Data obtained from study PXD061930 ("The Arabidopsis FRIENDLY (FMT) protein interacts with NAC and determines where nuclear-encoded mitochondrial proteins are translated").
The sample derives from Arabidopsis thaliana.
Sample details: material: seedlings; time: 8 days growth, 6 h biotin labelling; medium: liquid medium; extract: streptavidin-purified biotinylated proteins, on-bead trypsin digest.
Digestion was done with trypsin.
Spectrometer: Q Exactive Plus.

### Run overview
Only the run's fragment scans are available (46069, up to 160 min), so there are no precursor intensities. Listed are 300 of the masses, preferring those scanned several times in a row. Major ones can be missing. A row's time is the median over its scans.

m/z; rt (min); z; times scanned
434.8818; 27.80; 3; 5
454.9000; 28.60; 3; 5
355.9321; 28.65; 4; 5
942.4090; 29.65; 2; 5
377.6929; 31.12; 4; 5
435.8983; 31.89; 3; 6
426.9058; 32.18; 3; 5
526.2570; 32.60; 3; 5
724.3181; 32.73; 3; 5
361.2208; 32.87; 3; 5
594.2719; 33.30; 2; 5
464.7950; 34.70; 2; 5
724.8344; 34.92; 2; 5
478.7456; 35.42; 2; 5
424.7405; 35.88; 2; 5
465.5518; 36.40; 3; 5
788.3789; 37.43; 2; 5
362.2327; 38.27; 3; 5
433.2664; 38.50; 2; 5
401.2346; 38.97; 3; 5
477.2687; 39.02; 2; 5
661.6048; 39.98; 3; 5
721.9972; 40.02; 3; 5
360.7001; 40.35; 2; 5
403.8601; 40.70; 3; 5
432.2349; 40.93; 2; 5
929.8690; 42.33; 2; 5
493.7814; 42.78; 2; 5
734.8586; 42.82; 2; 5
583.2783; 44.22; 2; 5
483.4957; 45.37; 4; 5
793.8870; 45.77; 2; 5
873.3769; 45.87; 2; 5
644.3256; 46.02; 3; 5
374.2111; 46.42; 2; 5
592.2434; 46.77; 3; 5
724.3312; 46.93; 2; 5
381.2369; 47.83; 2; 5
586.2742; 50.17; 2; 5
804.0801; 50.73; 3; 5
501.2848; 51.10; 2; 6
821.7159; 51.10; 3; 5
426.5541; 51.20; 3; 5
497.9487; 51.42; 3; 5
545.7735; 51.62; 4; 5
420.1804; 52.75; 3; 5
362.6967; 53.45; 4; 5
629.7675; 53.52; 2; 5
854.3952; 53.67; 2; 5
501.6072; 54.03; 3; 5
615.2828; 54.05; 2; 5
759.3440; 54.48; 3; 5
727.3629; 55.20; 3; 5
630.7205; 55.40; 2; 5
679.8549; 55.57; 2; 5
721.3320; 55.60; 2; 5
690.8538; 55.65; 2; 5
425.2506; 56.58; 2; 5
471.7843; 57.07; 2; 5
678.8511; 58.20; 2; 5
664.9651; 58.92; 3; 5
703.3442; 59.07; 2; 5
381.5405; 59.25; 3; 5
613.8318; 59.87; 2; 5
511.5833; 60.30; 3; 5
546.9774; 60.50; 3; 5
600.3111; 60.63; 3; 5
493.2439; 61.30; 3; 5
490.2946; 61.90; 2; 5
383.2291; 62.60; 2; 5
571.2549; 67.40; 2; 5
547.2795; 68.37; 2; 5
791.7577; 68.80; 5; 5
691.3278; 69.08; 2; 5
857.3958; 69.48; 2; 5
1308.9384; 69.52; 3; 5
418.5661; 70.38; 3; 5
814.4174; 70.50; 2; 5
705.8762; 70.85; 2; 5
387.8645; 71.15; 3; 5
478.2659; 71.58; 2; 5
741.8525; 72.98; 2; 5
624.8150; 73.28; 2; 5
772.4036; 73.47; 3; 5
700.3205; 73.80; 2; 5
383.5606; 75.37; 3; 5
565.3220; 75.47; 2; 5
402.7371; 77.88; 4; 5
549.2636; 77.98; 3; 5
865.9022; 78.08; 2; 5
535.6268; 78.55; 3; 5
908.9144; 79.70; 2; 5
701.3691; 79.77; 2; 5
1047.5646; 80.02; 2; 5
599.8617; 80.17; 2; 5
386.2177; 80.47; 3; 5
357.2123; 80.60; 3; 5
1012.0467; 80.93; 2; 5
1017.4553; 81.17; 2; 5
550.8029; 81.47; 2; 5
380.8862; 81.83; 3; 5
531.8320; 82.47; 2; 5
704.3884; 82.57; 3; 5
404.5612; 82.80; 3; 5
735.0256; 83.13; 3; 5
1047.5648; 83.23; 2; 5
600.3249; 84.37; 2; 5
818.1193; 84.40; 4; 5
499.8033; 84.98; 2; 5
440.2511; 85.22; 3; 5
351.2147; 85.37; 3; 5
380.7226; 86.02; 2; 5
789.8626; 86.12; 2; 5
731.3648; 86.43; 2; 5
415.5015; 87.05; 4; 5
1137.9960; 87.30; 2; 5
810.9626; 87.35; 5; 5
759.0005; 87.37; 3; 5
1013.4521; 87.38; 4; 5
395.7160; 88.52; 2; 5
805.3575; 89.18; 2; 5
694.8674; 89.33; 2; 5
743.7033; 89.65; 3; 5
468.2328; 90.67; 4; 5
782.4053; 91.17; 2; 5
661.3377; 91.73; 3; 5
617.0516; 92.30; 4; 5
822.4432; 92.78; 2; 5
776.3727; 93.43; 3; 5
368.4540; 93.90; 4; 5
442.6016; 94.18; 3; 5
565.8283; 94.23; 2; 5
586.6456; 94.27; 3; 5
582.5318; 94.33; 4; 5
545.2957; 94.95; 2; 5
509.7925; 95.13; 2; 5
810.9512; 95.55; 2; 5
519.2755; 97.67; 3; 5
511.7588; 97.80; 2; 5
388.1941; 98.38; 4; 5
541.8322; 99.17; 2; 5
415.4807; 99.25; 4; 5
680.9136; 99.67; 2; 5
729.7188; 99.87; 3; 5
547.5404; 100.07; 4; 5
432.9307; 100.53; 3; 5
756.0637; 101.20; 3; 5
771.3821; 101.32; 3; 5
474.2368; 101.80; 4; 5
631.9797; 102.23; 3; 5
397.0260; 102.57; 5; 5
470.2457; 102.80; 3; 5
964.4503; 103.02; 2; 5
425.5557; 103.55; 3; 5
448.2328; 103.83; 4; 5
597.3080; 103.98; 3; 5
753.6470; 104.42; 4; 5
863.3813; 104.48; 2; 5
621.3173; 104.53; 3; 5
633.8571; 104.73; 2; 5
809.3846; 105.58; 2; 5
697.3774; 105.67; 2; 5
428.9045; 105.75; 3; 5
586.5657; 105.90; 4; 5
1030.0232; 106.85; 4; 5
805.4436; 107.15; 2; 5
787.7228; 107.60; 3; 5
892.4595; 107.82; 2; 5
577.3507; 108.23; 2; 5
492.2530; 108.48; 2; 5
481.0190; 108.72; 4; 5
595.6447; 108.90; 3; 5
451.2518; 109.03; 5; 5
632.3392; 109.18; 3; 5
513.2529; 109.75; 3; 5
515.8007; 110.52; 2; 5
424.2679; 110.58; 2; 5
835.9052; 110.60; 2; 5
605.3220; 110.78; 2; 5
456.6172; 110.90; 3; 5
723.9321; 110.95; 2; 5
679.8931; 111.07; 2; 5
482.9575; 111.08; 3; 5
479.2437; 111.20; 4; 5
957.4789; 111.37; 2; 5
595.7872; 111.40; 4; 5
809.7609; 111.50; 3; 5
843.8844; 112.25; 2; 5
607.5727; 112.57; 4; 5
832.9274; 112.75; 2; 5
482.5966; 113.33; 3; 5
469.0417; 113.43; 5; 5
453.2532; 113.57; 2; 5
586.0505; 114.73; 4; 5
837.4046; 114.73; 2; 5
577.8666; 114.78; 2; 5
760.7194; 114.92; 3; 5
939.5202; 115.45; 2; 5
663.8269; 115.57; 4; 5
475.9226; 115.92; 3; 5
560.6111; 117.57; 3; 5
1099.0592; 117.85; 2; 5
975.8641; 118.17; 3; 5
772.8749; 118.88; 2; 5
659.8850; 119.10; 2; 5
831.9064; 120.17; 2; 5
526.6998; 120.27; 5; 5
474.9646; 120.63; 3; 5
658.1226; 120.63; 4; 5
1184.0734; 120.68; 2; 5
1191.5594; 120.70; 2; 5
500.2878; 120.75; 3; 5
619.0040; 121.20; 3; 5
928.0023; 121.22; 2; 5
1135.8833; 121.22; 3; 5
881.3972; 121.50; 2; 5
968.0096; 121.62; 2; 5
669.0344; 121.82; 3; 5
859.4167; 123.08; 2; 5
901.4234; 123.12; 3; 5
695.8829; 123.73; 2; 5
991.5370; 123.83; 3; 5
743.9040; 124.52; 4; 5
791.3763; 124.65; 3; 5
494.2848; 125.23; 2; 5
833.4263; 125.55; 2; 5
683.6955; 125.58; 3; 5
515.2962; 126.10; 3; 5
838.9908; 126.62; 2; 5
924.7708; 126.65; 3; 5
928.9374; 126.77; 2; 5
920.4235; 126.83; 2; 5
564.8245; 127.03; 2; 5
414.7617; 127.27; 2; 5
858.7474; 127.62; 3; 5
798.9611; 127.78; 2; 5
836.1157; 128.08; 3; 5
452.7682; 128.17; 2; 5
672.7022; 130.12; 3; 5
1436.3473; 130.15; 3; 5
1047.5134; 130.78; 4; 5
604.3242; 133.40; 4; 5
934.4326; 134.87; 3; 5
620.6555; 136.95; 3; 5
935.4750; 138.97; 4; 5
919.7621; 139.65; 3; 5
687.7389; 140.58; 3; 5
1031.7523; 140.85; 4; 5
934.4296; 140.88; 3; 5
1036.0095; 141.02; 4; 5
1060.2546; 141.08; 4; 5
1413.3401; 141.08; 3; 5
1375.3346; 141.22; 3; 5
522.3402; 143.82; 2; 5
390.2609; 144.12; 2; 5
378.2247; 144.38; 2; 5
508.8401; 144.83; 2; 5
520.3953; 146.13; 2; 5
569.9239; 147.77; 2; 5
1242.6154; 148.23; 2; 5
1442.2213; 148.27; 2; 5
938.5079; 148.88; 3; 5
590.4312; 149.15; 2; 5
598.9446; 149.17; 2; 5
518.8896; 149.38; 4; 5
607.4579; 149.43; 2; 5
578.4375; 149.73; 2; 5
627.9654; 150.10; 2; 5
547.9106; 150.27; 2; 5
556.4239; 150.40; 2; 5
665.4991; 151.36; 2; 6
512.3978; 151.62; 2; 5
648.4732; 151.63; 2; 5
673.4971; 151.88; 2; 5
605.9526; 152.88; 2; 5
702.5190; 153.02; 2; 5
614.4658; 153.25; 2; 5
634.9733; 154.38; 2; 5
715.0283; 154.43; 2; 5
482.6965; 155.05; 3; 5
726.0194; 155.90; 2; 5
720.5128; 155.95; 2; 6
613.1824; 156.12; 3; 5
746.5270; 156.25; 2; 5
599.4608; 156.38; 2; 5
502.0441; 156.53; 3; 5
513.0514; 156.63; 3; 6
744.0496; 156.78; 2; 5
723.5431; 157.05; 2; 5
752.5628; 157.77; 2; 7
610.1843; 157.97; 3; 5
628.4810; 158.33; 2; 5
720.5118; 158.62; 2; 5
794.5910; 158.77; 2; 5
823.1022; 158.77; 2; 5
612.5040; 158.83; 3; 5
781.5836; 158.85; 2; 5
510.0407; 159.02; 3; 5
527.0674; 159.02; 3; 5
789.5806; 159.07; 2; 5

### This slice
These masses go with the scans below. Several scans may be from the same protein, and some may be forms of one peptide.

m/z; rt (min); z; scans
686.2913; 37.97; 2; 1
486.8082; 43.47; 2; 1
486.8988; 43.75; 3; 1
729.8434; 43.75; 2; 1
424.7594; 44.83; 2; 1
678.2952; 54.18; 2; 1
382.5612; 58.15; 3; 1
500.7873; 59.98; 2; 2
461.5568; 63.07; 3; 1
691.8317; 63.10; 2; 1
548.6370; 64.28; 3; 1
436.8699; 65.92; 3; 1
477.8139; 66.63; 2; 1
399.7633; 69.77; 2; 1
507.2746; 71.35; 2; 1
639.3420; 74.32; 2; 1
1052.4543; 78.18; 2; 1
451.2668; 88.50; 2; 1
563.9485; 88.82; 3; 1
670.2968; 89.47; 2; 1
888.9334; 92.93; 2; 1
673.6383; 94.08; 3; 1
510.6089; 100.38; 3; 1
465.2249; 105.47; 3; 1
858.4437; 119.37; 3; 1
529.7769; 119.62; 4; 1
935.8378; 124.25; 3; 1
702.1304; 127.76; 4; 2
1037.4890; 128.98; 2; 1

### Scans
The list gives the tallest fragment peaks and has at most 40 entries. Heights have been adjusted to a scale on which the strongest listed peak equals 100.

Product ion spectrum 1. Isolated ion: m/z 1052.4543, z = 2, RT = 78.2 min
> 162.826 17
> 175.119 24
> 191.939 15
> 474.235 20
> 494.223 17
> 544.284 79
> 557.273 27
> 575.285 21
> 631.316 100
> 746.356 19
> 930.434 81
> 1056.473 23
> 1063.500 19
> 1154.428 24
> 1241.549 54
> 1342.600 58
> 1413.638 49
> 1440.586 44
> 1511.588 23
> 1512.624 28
Identified fragments: 175.12 y1, 494.22 b5, 544.28 y5, 575.29 b6-H2O, 631.32 y6, 746.36 y7, 930.43 y9, 1056.47 y11-H3PO4, 1154.43 y11, 1241.55 y13-H3PO4, 1342.60 y14-H3PO4, 1413.64 y15-H3PO4, 1440.59 y14, 1511.59 y15
Hits:
1) TSGFTVATGQGS[Phospho]PSDSPGTNR [probable]

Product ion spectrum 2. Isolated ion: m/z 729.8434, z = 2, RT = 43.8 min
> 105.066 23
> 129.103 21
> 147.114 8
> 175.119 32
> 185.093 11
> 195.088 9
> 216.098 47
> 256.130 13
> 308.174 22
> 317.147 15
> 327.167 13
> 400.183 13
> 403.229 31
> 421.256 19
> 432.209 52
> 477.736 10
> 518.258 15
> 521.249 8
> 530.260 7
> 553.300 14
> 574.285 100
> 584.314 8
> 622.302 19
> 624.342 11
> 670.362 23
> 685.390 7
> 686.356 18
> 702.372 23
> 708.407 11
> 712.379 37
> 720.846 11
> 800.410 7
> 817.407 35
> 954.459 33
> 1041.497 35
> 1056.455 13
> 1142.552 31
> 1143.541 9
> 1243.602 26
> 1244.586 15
Identified fragments: 175.12 y1, 216.10 b2, 317.15 b3, 400.18 b4-H2O, 403.23 y3, 477.74 y8++, 518.26 y4, 521.25 y9++, 622.30 y11++, 702.37 y6, 720.85 prec-H2O++, 817.41 y7, 954.46 y8, 1041.50 y9, 1056.46 b10, 1142.55 y10, 1243.60 y11
Hits:
1) SQTTSHDALDVER [secure]

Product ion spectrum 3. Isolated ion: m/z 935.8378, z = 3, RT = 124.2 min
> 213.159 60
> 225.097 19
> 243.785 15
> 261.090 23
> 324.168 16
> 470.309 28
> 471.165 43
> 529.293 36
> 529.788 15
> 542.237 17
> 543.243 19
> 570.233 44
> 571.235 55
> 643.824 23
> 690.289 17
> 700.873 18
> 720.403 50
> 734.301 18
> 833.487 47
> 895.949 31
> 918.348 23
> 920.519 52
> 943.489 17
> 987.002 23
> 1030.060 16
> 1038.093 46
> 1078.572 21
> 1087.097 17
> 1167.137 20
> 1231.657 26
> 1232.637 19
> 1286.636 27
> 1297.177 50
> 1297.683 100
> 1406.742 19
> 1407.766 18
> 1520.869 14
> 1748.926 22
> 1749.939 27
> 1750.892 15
Identified fragments: 213.16 b2, 225.10 int HS, 261.09 int ME, 470.31 y4, 529.29 y9++, 643.82 y12++, 720.40 y6, 833.49 y7, 920.52 y8, 943.49 b17++, 987.00 b18++, 1038.09 y19++, 1167.14 y21++, 1231.66 y22++, 1286.64 y12, 1297.18 y23++, 1297.68 y23++ M+1, 1748.93 b16, 1749.94 b16 M+1
Hits:
1) LVMEEEPLRPLVIGGDHSISYPVVR [uncertain]
2) LVMEEEPLRPLVLGGDHSISYPVVR [outside chance]
Leucine and isoleucine cannot be told apart here.

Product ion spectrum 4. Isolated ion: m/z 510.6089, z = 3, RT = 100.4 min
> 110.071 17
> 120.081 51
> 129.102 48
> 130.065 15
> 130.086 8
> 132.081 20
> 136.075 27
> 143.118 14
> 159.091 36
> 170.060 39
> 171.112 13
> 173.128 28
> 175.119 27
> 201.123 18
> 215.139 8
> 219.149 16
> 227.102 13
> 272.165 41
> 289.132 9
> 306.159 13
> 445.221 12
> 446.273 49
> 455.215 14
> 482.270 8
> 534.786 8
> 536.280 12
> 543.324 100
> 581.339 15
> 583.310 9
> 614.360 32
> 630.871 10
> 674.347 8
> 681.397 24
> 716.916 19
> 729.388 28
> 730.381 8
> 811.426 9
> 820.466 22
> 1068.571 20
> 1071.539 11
Identified fragments: 120.08 imm(F), 159.09 imm(W), 175.12 y1, 227.10 int PE, 272.17 y5++, 306.16 a2, 445.22 b3-NH3, 446.27 y4, 455.22 int PEID, 534.79 y10++, 543.32 y5, 614.36 y6, 729.39 y7, 1068.57 y10
Hits:
1) WFKPEIDAPSAIR [secure]

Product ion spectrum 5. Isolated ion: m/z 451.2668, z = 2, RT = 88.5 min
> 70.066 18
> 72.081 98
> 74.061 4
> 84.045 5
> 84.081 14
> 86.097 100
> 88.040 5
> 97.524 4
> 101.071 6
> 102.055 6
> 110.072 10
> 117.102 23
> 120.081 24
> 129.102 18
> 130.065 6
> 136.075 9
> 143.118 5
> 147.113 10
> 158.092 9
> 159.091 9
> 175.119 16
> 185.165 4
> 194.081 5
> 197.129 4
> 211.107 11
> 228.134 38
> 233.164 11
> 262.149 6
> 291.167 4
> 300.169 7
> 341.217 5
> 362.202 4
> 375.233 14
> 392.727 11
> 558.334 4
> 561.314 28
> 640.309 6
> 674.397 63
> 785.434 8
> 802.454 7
Identified fragments: 72.08 imm(V), 84.05 imm(Q-NH3), 86.10 imm(L/I), 101.07 imm(Q), 158.09 y1-NH3, 159.09 imm(W), 175.12 y1, 211.11 b2-NH3, 228.13 b2, 262.15 y2, 300.17 int LW, 341.22 b3, 375.23 y3, 392.73 y6-H2O++, 561.31 y4, 674.40 y5, 785.43 y6-NH3, 802.45 y6
Hits:
1) VQLWISR [secure]

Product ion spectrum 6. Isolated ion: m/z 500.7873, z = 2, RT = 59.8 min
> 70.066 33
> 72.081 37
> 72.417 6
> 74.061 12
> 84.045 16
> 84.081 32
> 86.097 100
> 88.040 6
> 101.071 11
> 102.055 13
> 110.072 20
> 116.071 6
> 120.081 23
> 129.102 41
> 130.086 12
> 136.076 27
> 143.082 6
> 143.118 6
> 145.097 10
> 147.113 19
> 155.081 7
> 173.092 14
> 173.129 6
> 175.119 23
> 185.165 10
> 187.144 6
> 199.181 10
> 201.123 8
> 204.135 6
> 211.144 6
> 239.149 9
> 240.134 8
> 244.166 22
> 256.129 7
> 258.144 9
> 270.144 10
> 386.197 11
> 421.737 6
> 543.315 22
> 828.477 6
Identified fragments: 70.07 imm(P), 74.06 imm(T), 84.05 imm(E-H2O), 84.08 imm(K-NH3), 86.10 imm(L/I), 102.06 imm(E), 129.10 y1-H2O, 130.09 y1-NH3, 145.10 a2, 147.11 y1, 155.08 b2-H2O, 173.09 b2, 204.14 y2, 256.13 b3-H2O, 543.32 y5, 828.48 y8
Hits:
1) ATTALPLEGK [probable]

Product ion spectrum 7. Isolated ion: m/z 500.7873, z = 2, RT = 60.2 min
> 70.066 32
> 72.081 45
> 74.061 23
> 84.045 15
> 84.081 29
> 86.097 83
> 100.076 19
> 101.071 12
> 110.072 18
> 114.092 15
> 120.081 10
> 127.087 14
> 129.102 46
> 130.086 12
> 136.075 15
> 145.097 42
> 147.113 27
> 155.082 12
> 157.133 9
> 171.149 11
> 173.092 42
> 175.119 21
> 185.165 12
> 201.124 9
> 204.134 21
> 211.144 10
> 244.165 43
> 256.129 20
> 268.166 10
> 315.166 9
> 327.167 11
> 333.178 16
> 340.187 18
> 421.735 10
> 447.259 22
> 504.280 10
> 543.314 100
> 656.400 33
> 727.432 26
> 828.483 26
The same precursor as scan 6 and at about the same time. The peaks in common include that scan's b2, y1, y2, y5 and y8.
Identified fragments: 70.07 imm(P), 74.06 imm(T), 84.05 imm(E-H2O), 84.08 imm(K-NH3), 86.10 imm(L/I), 129.10 y1-H2O, 130.09 y1-NH3, 145.10 a2, 147.11 y1, 155.08 b2-H2O, 173.09 b2, 204.13 y2, 211.14 int LP, 256.13 b3-H2O, 315.17 y3-H2O, 327.17 b4-H2O, 333.18 y3, 340.19 int PLE, 543.31 y5, 656.40 y6, 727.43 y7, 828.48 y8
Hits:
1) ATTALPLEGK [secure]

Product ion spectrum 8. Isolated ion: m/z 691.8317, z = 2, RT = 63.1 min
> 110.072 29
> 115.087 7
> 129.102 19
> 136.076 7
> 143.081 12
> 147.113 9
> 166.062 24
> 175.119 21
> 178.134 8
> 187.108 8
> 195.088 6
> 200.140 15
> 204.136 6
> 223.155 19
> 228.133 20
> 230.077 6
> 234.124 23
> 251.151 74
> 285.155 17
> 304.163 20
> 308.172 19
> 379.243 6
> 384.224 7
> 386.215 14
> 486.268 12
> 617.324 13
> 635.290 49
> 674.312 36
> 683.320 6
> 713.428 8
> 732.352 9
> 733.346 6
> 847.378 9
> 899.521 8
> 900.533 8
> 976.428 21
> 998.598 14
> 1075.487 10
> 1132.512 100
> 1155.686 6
Identified fragments: 110.07 imm(H), 175.12 y1, 195.09 int HG, 223.16 a2, 251.15 b2, 304.16 y2, 308.17 b3, 617.32 y5, 635.29 y11++, 683.32 prec-NH3++, 732.35 y6, 847.38 y7, 976.43 y8, 1075.49 y9, 1132.51 y10
Hits:
1) LHGVEDDIAEER [secure]
Likely also present: NLGVVSVVKPNQK (2+, m/z 691.41): 147.11 y1, 228.13 b2, 285.16 b3, 384.22 b4, 486.27 y4, 713.43 y6, 998.60 y9

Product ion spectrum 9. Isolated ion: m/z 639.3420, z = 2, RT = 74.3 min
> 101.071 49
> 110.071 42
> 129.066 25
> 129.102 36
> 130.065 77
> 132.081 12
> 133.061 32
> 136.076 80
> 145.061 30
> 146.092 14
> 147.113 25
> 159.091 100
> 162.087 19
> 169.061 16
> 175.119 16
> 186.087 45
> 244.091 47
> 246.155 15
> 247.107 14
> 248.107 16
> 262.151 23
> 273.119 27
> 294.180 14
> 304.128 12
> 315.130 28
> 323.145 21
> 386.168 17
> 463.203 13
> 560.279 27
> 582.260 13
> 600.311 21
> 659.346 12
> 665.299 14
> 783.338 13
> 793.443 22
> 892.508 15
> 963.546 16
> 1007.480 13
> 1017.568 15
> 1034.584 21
Identified fragments: 101.07 imm(Q), 129.10 y1-H2O, 147.11 y1, 244.09 b2, 294.18 y2, 315.13 b3, 386.17 b4, 793.44 y6, 892.51 y7, 963.55 y8, 1034.58 y9
Hits:
1) DQAAVLKEEFK [secure]

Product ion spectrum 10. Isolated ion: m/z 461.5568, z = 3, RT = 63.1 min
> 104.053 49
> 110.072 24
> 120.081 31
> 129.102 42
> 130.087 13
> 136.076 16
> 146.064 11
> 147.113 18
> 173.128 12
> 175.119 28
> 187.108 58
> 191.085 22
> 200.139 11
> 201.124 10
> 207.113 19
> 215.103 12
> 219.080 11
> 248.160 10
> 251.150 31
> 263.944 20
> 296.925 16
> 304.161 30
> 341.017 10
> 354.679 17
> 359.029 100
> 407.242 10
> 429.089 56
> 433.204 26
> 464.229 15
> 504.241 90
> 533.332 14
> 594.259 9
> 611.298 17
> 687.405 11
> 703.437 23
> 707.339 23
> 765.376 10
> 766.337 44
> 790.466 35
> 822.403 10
The same neutral mass as scan 8, at another charge and at about the same time. Shared peaks include that scan's b2, y1 and y2.
Identified fragments: 110.07 imm(H), 175.12 y1, 251.15 b2, 304.16 y2, 407.24 b4, 433.20 y3, 504.24 y4, 766.34 b7
Hits:
1) LHGVEDDIAEER [secure]

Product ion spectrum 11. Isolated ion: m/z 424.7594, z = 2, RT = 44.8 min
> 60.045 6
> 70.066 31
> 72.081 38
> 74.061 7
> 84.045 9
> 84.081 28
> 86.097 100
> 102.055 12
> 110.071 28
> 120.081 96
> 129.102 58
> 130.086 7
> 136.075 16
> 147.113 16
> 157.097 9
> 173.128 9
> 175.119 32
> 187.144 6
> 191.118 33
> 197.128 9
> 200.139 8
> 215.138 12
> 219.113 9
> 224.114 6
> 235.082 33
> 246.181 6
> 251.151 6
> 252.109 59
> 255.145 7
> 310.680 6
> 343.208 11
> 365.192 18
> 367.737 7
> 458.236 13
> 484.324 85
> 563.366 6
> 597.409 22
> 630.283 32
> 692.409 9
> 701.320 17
Identified fragments: 70.07 imm(P), 72.08 imm(V), 86.10 imm(L/I), 110.07 imm(H), 175.12 y1, 224.11 a2, 235.08 b2-NH3, 251.15 int HI, 252.11 b2, 365.19 b3, 367.74 y6++, 484.32 y4, 597.41 y5
Hits:
1) NHIPIVR [secure]

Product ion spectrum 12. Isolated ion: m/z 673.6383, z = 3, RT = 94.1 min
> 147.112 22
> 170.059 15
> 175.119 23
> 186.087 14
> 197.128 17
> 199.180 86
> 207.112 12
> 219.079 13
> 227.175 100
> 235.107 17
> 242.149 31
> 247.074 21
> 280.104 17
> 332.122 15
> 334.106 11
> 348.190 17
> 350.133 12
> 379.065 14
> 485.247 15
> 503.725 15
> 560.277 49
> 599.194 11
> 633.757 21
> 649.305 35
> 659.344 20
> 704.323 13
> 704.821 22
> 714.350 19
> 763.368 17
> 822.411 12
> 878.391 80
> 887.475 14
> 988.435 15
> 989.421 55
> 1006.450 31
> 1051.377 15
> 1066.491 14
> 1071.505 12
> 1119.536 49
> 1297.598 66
Identified fragments: 147.11 y1, 219.08 a2, 247.07 b2, 332.12 int DSF-H2O, 334.11 b3, 348.19 y3, 350.13 int DSF, 485.25 y4, 649.31 y11++, 704.32 y12-H2O++, 704.82 y12-NH3++, 714.35 y6, 1071.51 y9, 1297.60 y11
Hits:
1) MDSFLQPEDELTQHNSK [probable]

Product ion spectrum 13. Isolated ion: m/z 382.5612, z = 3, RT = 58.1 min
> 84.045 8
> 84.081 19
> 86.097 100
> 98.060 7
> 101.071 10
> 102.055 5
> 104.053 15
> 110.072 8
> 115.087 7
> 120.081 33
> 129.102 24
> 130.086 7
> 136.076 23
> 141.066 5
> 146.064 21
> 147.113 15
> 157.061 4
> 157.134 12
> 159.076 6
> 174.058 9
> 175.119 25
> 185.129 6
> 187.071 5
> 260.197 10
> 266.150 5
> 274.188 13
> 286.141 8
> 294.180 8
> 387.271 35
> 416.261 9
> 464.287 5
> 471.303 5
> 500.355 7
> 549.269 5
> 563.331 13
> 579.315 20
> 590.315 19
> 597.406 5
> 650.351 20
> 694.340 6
Identified fragments: 84.05 imm(E-H2O), 84.08 imm(K-NH3), 86.10 imm(L/I), 101.07 imm(Q), 102.06 imm(E), 136.08 imm(Y), 175.12 y1, 274.19 y2, 387.27 y3, 500.36 y4, 549.27 b4, 597.41 y5
Hits:
1) YKEQPLIVR [secure]

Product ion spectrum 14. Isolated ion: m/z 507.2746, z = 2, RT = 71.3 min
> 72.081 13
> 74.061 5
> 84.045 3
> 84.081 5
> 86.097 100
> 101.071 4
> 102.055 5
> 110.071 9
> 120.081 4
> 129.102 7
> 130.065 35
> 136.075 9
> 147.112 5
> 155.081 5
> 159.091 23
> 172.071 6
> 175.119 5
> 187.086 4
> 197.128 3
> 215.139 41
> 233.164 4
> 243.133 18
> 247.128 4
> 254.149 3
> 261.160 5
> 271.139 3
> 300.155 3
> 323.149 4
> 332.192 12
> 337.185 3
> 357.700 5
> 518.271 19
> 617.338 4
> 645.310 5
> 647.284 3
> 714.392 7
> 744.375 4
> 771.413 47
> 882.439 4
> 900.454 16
Identified fragments: 72.08 imm(V), 84.05 imm(E-H2O), 84.08 imm(K-NH3), 86.10 imm(L/I), 102.06 imm(E), 129.10 y1-H2O, 147.11 y1, 155.08 int GP, 159.09 imm(W), 197.13 int PV, 215.14 a2, 243.13 b2, 254.15 int GPV, 300.16 b3, 332.19 y4, 357.70 y7++, 518.27 y5, 617.34 y6, 714.39 y7, 771.41 y8, 882.44 y9-H2O, 900.45 y9
Hits:
1) IEGPVWGGAK [secure]

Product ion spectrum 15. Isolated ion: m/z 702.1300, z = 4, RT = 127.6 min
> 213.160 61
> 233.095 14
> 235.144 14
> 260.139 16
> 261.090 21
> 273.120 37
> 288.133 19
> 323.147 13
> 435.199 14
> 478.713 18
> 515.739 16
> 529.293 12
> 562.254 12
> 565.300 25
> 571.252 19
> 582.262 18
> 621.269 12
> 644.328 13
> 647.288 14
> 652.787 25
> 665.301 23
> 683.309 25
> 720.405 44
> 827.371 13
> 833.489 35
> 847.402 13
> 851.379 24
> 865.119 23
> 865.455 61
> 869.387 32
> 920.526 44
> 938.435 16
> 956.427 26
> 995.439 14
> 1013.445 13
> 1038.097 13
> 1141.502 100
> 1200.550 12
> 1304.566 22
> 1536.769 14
Identified fragments: 213.16 b2, 529.29 y9++, 720.41 y6, 833.49 y7, 865.12 y23+++, 865.46 y23+++ M+1, 920.53 y8, 1038.10 y19++
Hits:
1) LVMEEEPLRPLVIGGDHSISYPVVR [uncertain]
2) LVMEEEPLRPLVLGGDHSISYPVVR [outside chance]
Leucine and isoleucine cannot be told apart here.

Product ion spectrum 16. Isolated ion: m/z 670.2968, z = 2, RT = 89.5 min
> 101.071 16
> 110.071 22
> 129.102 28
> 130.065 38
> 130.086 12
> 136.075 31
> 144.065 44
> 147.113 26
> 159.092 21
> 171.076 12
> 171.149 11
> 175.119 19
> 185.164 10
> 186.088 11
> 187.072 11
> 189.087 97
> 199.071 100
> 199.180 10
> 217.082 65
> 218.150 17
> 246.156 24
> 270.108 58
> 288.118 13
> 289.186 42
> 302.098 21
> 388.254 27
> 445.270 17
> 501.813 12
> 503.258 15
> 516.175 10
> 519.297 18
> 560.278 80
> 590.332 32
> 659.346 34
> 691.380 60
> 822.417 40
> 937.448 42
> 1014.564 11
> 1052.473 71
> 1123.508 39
Identified fragments: 129.10 y1-H2O, 130.09 y1-NH3, 147.11 y1, 187.07 int AD, 189.09 a2, 199.07 b2-H2O, 217.08 b2, 218.15 y2, 270.11 b3-H2O, 288.12 b3, 289.19 y3, 302.10 int ADD, 388.25 y4, 519.30 y5, 590.33 y6, 691.38 y7, 822.42 y8, 937.45 y9, 1052.47 y10, 1123.51 y11
Hits:
1) DTADDMTAMVAAK [secure]

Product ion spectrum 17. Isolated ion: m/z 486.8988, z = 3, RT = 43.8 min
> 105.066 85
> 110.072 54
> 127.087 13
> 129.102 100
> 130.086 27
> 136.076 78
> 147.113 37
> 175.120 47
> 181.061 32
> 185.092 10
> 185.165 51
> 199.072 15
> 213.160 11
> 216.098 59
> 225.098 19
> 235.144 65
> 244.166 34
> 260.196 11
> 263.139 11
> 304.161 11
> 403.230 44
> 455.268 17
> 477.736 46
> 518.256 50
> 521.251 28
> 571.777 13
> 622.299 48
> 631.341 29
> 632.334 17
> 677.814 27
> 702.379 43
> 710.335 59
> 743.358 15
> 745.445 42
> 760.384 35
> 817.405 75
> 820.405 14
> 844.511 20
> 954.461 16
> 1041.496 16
Same neutral mass as scan 2, at another charge and at about the same time. The peaks in common include that scan's y4, y6, y7, y8, y8++, y9, y9++ and y11++.
Identified fragments: 110.07 imm(H), 175.12 y1, 199.07 b2-NH3, 216.10 b2, 225.10 int SH, 304.16 y2, 403.23 y3, 477.74 y8++, 518.26 y4, 521.25 y9++, 571.78 y10++, 622.30 y11++, 631.34 y5, 677.81 y12-NH3++, 702.38 y6, 817.41 y7, 954.46 y8, 1041.50 y9
Hits:
1) SQTTSHDALDVER [secure]

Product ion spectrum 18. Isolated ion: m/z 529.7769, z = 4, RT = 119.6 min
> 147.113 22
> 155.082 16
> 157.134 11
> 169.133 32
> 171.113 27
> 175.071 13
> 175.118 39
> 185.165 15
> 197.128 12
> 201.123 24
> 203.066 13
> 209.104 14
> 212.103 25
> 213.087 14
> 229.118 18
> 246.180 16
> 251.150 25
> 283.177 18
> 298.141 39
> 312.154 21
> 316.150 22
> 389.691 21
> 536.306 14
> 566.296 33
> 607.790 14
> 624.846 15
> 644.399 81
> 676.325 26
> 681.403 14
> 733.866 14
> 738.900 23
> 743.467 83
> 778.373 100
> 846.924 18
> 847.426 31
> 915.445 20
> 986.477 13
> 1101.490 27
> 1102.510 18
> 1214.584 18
Identified fragments: 171.11 b2, 175.12 y1, 212.10 int GGP, 312.15 int PVD, 389.69 y6++, 566.30 y4, 607.79 y10++, 676.33 y11++, 778.37 y6, 846.92 y14++, 847.43 y14++ M+1, 915.45 y7, 986.48 y8, 1101.49 y9, 1214.58 y10
Hits:
1) LGGPVDILHLDAHPDIYDR [secure]

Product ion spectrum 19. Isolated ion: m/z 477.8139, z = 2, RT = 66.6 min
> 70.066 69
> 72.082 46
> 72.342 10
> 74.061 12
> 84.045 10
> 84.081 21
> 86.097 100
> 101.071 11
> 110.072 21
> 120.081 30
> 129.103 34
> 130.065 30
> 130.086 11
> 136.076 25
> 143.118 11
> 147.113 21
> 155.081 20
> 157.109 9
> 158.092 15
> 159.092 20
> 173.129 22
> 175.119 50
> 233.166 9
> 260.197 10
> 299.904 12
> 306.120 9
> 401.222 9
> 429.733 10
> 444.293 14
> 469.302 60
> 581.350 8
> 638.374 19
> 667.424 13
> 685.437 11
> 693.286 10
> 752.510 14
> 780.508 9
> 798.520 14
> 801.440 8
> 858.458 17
Identified fragments: 72.08 imm(V), 84.05 imm(Q-NH3), 86.10 imm(L/I), 101.07 imm(Q), 157.11 y1-H2O, 158.09 y1-NH3, 175.12 y1, 444.29 y4, 469.30 prec-NH3++, 667.42 b6, 685.44 y6, 752.51 a7, 780.51 b7, 798.52 y7
Hits:
1) RLLQVGIR [secure]

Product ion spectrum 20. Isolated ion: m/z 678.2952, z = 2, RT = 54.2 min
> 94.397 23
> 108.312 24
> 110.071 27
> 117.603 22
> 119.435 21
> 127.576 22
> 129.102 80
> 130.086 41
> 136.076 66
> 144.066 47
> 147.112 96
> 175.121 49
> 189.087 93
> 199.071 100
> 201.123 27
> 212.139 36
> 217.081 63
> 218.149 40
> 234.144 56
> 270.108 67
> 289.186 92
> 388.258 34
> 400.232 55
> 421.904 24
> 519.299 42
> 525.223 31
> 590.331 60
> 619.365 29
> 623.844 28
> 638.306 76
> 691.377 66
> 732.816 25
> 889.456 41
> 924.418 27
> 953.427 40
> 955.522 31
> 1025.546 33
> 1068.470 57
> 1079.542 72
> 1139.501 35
Against scan 16, this peptide measures about 16.00 Da heavier. The peaks in common include scan 16's b2, y1, y2, y3, y4, y5, y6 and y7. Shifted by that mass: that scan's y9 to 953.43, y10 to 1068.47, y11 to 1139.50.
Identified fragments: 129.10 y1-H2O, 130.09 y1-NH3, 147.11 y1, 189.09 a2, 199.07 b2-H2O, 201.12 y2-NH3, 217.08 b2, 218.15 y2, 270.11 b3-H2O, 289.19 y3, 388.26 y4, 519.30 y5, 590.33 y6, 691.38 y7, 953.43 y9, 1068.47 y10, 1139.50 y11
Hits:
1) DTADDM[Oxidation]TAMVAAK [secure]

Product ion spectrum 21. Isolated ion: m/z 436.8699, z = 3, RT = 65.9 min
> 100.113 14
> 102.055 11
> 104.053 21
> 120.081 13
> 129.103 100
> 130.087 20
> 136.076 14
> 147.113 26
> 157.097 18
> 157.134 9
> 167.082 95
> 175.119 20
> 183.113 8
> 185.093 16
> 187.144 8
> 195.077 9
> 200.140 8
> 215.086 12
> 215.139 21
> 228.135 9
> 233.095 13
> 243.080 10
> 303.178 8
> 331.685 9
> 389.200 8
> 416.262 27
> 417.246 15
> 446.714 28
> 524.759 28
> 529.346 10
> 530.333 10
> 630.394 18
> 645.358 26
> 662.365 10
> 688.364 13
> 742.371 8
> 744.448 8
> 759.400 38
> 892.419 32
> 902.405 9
Identified fragments: 102.06 a1, 104.05 imm(M), 129.10 y1-H2O, 130.09 y1-NH3, 147.11 y1, 233.10 a2, 243.08 b2-H2O, 331.69 y5++, 389.20 y6++, 446.71 y7++, 524.76 y9++, 662.37 y5, 892.42 y7
Hits:
1) EMGVDDDRLMK [secure]

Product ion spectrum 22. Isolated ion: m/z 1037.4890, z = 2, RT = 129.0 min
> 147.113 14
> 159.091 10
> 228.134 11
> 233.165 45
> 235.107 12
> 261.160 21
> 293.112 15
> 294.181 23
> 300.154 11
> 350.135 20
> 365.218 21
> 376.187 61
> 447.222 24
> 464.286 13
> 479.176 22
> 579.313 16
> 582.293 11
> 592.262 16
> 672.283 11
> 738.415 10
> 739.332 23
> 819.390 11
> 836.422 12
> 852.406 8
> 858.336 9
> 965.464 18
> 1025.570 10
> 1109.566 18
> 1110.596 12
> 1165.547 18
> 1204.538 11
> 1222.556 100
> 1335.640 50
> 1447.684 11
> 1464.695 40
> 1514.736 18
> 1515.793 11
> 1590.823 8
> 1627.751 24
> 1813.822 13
Identified fragments: 147.11 y1, 233.17 a2, 235.11 int AY, 261.16 b2, 293.11 int YE, 294.18 y2, 300.15 int IDA, 350.14 int DAY, 365.22 y3, 376.19 b3, 447.22 b4, 464.29 y4, 479.18 int DAYE, 579.31 y5, 739.33 b6, 819.39 y7-NH3, 836.42 y7, 852.41 b7, 965.46 y8, 1165.55 y10, 1204.54 y11-H2O, 1222.56 y11, 1335.64 y12, 1464.70 y13, 1627.75 y14, 1813.82 y16
Hits:
1) FIDAYELGEAEQEDVAFK [secure]

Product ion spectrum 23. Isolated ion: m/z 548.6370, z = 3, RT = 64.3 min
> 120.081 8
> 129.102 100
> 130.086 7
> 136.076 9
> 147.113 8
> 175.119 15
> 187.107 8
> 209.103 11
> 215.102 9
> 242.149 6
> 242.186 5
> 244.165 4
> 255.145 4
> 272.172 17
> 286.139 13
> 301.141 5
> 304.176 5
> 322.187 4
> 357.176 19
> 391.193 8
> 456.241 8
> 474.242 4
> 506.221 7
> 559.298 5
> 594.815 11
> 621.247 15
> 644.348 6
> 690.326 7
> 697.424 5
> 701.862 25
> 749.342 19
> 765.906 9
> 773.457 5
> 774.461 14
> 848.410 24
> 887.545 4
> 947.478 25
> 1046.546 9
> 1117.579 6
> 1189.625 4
Identified fragments: 175.12 y1, 187.11 int DV-CO, 215.10 int DV, 242.15 int VAA, 242.19 b2, 286.14 int DVA, 357.18 int DVAA, 391.19 y3, 474.24 y8++, 506.22 y4, 559.30 y10++, 594.82 y11++, 621.25 y5, 644.35 y12++, 697.42 b7, 701.86 y13++, 749.34 y6, 765.91 y14++, 848.41 y7, 947.48 y8, 1046.55 y9, 1117.58 y10
Hits:
1) IKDVAAVVVKDDSER [secure]

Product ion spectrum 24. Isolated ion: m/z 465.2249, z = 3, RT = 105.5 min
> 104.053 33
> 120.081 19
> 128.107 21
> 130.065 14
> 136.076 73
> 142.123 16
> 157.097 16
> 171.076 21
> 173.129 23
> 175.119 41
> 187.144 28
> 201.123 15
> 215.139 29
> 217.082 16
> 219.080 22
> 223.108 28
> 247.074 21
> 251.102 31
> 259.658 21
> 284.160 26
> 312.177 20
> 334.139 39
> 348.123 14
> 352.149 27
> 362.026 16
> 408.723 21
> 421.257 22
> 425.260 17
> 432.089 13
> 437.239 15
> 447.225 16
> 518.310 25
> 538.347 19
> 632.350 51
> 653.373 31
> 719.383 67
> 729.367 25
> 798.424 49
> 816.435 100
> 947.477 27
Identified fragments: 104.05 imm(M), 136.08 imm(Y), 173.13 a2, 175.12 y1, 201.12 b2, 217.08 int TD, 219.08 int DM-CO, 247.07 int DM, 312.18 y2, 348.12 int TDM, 408.72 y6++, 425.26 y3, 538.35 y4, 653.37 y5, 798.42 y6-H2O, 816.44 y6, 947.48 y7
Hits:
1) VTDMMYDLIHR [secure]
Likely also present: ITSYLPSGGPFVR (3+, m/z 465.25): 215.14 b2, 421.26 y3, 518.31 y4, 632.35 y6, 719.38 y7

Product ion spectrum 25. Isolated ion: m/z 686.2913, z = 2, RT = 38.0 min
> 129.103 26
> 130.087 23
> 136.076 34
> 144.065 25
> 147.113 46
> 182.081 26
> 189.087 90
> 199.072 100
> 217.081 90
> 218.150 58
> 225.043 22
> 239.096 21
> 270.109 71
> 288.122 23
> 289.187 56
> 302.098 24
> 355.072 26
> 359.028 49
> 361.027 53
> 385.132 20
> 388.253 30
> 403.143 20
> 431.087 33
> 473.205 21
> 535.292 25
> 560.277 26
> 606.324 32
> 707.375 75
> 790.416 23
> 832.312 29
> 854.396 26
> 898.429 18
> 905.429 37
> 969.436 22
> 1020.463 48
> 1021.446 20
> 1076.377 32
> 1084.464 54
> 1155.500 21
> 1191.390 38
Compared with scan 20, this peptide measures about 15.99 Da heavier. Shared peaks include scan 20's b2, y1, y2, y3 and y4. Shifted by that mass: that scan's y5 to 535.29, y6 to 606.32, y7 to 707.38, y9 to 969.44, y10 to 1084.46.
Identified fragments: 129.10 y1-H2O, 130.09 y1-NH3, 147.11 y1, 189.09 a2, 199.07 b2-H2O, 217.08 b2, 218.15 y2, 270.11 b3-H2O, 288.12 b3, 289.19 y3, 302.10 int ADD, 385.13 b4-H2O, 388.25 y4, 403.14 b4, 535.29 y5, 606.32 y6, 707.38 y7, 790.42 y8-CH4SO, 969.44 y9, 1020.46 y10-CH4SO, 1084.46 y10, 1155.50 y11
Hits:
1) DTADDM[Oxidation]TAM[Oxidation]VAAK [secure]

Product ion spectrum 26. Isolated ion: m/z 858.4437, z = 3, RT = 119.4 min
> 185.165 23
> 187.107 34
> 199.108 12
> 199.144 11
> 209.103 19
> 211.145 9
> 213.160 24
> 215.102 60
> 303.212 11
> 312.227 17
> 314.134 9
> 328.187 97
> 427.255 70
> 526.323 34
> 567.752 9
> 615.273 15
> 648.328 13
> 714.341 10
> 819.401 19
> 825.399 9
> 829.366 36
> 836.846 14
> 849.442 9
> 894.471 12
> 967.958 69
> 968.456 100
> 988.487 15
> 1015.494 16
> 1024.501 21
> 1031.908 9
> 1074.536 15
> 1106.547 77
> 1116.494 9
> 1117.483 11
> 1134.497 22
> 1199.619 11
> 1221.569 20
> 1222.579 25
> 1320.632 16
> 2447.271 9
Identified fragments: 185.17 int VL-CO, 187.11 a2, 199.11 int PT, 199.14 int VV, 211.15 int IP, 213.16 int VL, 215.10 b2, 303.21 y2, 312.23 int VLV, 328.19 b3, 427.26 b4, 526.32 b5, 615.27 int PTSSNQ, 648.33 y5, 825.40 y14++, 894.47 y7, 967.96 y17++, 968.46 y17++ M+1, 1015.49 y18-H2O++, 1024.50 y18++, 1106.55 y9, 1221.57 y10, 1222.58 y10 M+1, 1320.63 y11
Hits:
1) DVLVVIPTSSNQVDPDFVESEKR [secure]

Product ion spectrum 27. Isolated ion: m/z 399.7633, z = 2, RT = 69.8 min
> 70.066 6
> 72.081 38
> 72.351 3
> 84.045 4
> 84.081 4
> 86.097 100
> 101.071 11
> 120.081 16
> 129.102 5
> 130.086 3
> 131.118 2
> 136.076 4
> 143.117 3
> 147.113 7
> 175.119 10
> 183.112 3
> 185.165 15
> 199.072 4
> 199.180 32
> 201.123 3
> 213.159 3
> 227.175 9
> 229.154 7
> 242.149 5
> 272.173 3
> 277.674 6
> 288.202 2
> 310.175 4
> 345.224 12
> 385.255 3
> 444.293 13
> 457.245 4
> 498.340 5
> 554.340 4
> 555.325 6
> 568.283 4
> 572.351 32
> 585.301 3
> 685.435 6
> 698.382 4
Against scan 19, this peptide measures about 156.10 Da lighter. Recurring here: that scan's y1, y4 and y6.
Identified fragments: 72.08 imm(V), 84.05 imm(Q-NH3), 86.10 imm(L/I), 101.07 imm(Q), 175.12 y1, 199.18 a2, 227.18 b2, 242.15 int LQ, 288.20 y2, 345.22 y3, 444.29 y4, 555.33 y5-NH3, 572.35 y5, 685.44 y6
Hits:
1) LLQVGIR [secure]

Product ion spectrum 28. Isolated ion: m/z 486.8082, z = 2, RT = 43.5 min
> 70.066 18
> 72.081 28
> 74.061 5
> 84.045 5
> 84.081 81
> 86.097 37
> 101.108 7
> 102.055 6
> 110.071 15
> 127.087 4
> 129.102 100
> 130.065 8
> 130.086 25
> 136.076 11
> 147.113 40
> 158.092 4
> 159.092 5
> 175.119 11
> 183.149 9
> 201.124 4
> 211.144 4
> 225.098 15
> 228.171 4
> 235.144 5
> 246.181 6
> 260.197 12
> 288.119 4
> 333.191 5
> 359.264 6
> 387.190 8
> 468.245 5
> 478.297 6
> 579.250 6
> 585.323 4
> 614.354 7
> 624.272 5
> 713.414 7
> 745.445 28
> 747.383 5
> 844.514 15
Identified fragments: 72.08 imm(V), 84.05 imm(E-H2O), 84.08 imm(K-NH3), 86.10 imm(L/I), 101.11 a1, 102.06 imm(E), 129.10 y1-H2O, 130.09 y1-NH3, 147.11 y1, 211.14 b2-NH3, 228.17 b2, 260.20 y2, 288.12 int SEA, 359.26 y3, 387.19 int VSEA, 478.30 prec-NH3++, 614.35 b6, 713.41 b7, 745.45 y7, 844.51 y8
Hits:
1) KVSEAVVLK [secure]

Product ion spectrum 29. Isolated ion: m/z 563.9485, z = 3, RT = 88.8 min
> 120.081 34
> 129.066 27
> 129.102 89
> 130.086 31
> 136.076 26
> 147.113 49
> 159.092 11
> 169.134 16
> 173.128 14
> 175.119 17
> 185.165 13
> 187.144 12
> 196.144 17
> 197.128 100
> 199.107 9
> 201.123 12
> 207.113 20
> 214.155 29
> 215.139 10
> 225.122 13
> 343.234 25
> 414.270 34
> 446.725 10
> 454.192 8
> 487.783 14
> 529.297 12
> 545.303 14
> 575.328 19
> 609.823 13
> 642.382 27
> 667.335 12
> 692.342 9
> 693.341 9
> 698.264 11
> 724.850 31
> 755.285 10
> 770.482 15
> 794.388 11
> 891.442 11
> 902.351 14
Identified fragments: 120.08 imm(F), 129.10 y1-H2O, 130.09 y1-NH3, 147.11 y1, 169.13 int PV-CO, 197.13 int PV, 214.16 a2, 225.12 b2-NH3, 343.23 y3, 414.27 y4, 454.19 b4-H2O, 487.78 y9++, 529.30 y5, 545.30 y10++, 609.82 y11++, 642.38 y6, 667.34 y12++, 698.26 b6-H2O, 724.85 y13++, 755.29 b7-H2O, 770.48 y7, 902.35 b8-H2O
Hits:
1) QIDDEDGFKLDAPVK [secure]

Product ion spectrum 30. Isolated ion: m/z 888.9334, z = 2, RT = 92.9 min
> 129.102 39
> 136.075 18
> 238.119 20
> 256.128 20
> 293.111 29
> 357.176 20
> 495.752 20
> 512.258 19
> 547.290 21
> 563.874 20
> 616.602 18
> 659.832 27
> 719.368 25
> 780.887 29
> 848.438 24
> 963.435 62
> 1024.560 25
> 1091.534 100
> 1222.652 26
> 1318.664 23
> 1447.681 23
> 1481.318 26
Identified fragments: 357.18 int LEN, 547.29 y5, 659.83 y12++, 719.37 y7, 780.89 y14++, 963.44 y9, 1091.53 y10, 1318.66 y12, 1447.68 y13
Hits:
1) SELENLKDEATTAAER [probable]

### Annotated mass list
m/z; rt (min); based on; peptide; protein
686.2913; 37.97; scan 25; DTADDM[Oxidation]TAM[Oxidation]VAAK; ARGAH2
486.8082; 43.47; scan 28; KVSEAVVLK; AKHSDH1
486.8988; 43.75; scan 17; SQTTSHDALDVER; SCD2
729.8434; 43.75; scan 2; SQTTSHDALDVER; SCD2
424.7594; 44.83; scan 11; NHIPIVR; Ankyrin repeat family protein / regulator of chromosome condensation (RCC1) family protein (F4J2C4)
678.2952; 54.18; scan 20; DTADDM[Oxidation]TAMVAAK; ARGAH2
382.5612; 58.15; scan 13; YKEQPLIVR; AKHSDH1
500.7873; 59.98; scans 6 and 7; ATTALPLEGK; Ankyrin repeat family protein / regulator of chromosome condensation (RCC1) family protein (F4J2C4)
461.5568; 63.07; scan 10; LHGVEDDIAEER; SCD2
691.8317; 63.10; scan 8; LHGVEDDIAEER; SCD2
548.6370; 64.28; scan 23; IKDVAAVVVKDDSER; AKHSDH1
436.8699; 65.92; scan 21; EMGVDDDRLMK; ARGAH2
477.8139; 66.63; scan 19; RLLQVGIR; ARGAH2 (or a close relative)
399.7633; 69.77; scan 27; LLQVGIR; ARGAH2 (or a close relative)
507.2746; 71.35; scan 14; IEGPVWGGAK; Ankyrin repeat family protein / regulator of chromosome condensation (RCC1) family protein (F4J2C4)
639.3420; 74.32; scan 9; DQAAVLKEEFK; AKHSDH1
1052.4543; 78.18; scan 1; TSGFTVATGQGS[Phospho]PSDSPGTNR; Ankyrin repeat family protein / regulator of chromosome condensation (RCC1) family protein (F4J2C4)
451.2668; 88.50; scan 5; VQLWISR; SCD2
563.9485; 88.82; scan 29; QIDDEDGFKLDAPVK; AKHSDH1
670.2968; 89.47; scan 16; DTADDMTAMVAAK; ARGAH2
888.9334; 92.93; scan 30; SELENLKDEATTAAER; SCD2
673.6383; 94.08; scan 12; MDSFLQPEDELTQHNSK; Ankyrin repeat family protein / regulator of chromosome condensation (RCC1) family protein (F4J2C4)
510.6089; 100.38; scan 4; WFKPEIDAPSAIR; Ankyrin repeat family protein / regulator of chromosome condensation (RCC1) family protein (F4J2C4)
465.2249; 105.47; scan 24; VTDMMYDLIHR; AKHSDH1
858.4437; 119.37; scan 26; DVLVVIPTSSNQVDPDFVESEKR; AKHSDH1
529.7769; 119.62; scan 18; LGGPVDILHLDAHPDIYDR; ARGAH2
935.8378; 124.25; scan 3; LVMEEEPLRPLVIGGDHSISYPVVR (I or L uncertain); ARGAH2 (or a close relative)
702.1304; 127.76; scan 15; LVMEEEPLRPLVIGGDHSISYPVVR (I or L uncertain); ARGAH2 (or a close relative)
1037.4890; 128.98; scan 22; FIDAYELGEAEQEDVAFK; SCD2

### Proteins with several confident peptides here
- Scans 1, 4, 6, 7, 11, 12 and 14: 6 peptides of Ankyrin repeat family protein / regulator of chromosome condensation (RCC1) family protein (At3g03790, F4J2C4). These scans cover residues 73-79, 694-710, 768-777, 903-912 and 1022-1055 of its 1099 residues.
- Scans 2, 5, 8, 10, 17, 22 and 30: 5 peptides of Coiled-coil domain-containing protein SCD2 (SCD2, Q8RWD5). These scans cover residues 303-318, 473-490, 503-521 and 526-538 of its 577 residues.
- Scans 3, 15, 16, 18, 19, 20, 21, 25 and 27: 6 peptides of Arginase 2, chloroplastic/mitochondrial (ARGAH2, Q9ZPF5). These scans cover residues 129-139, 147-171, 177-195, 218-225 and 321-333 of its 344 residues. 3 of the peptides could also come from a close relative.
- Scans 9, 13, 23, 24, 26, 28 and 29: 7 peptides of Bifunctional aspartokinase/homoserine dehydrogenase 1, chloroplastic (AKHSDH1, Q9SA18). These scans cover residues 100-114, 125-135, 232-254, 321-329, 380-394, 573-583 and 875-883 of its 911 residues.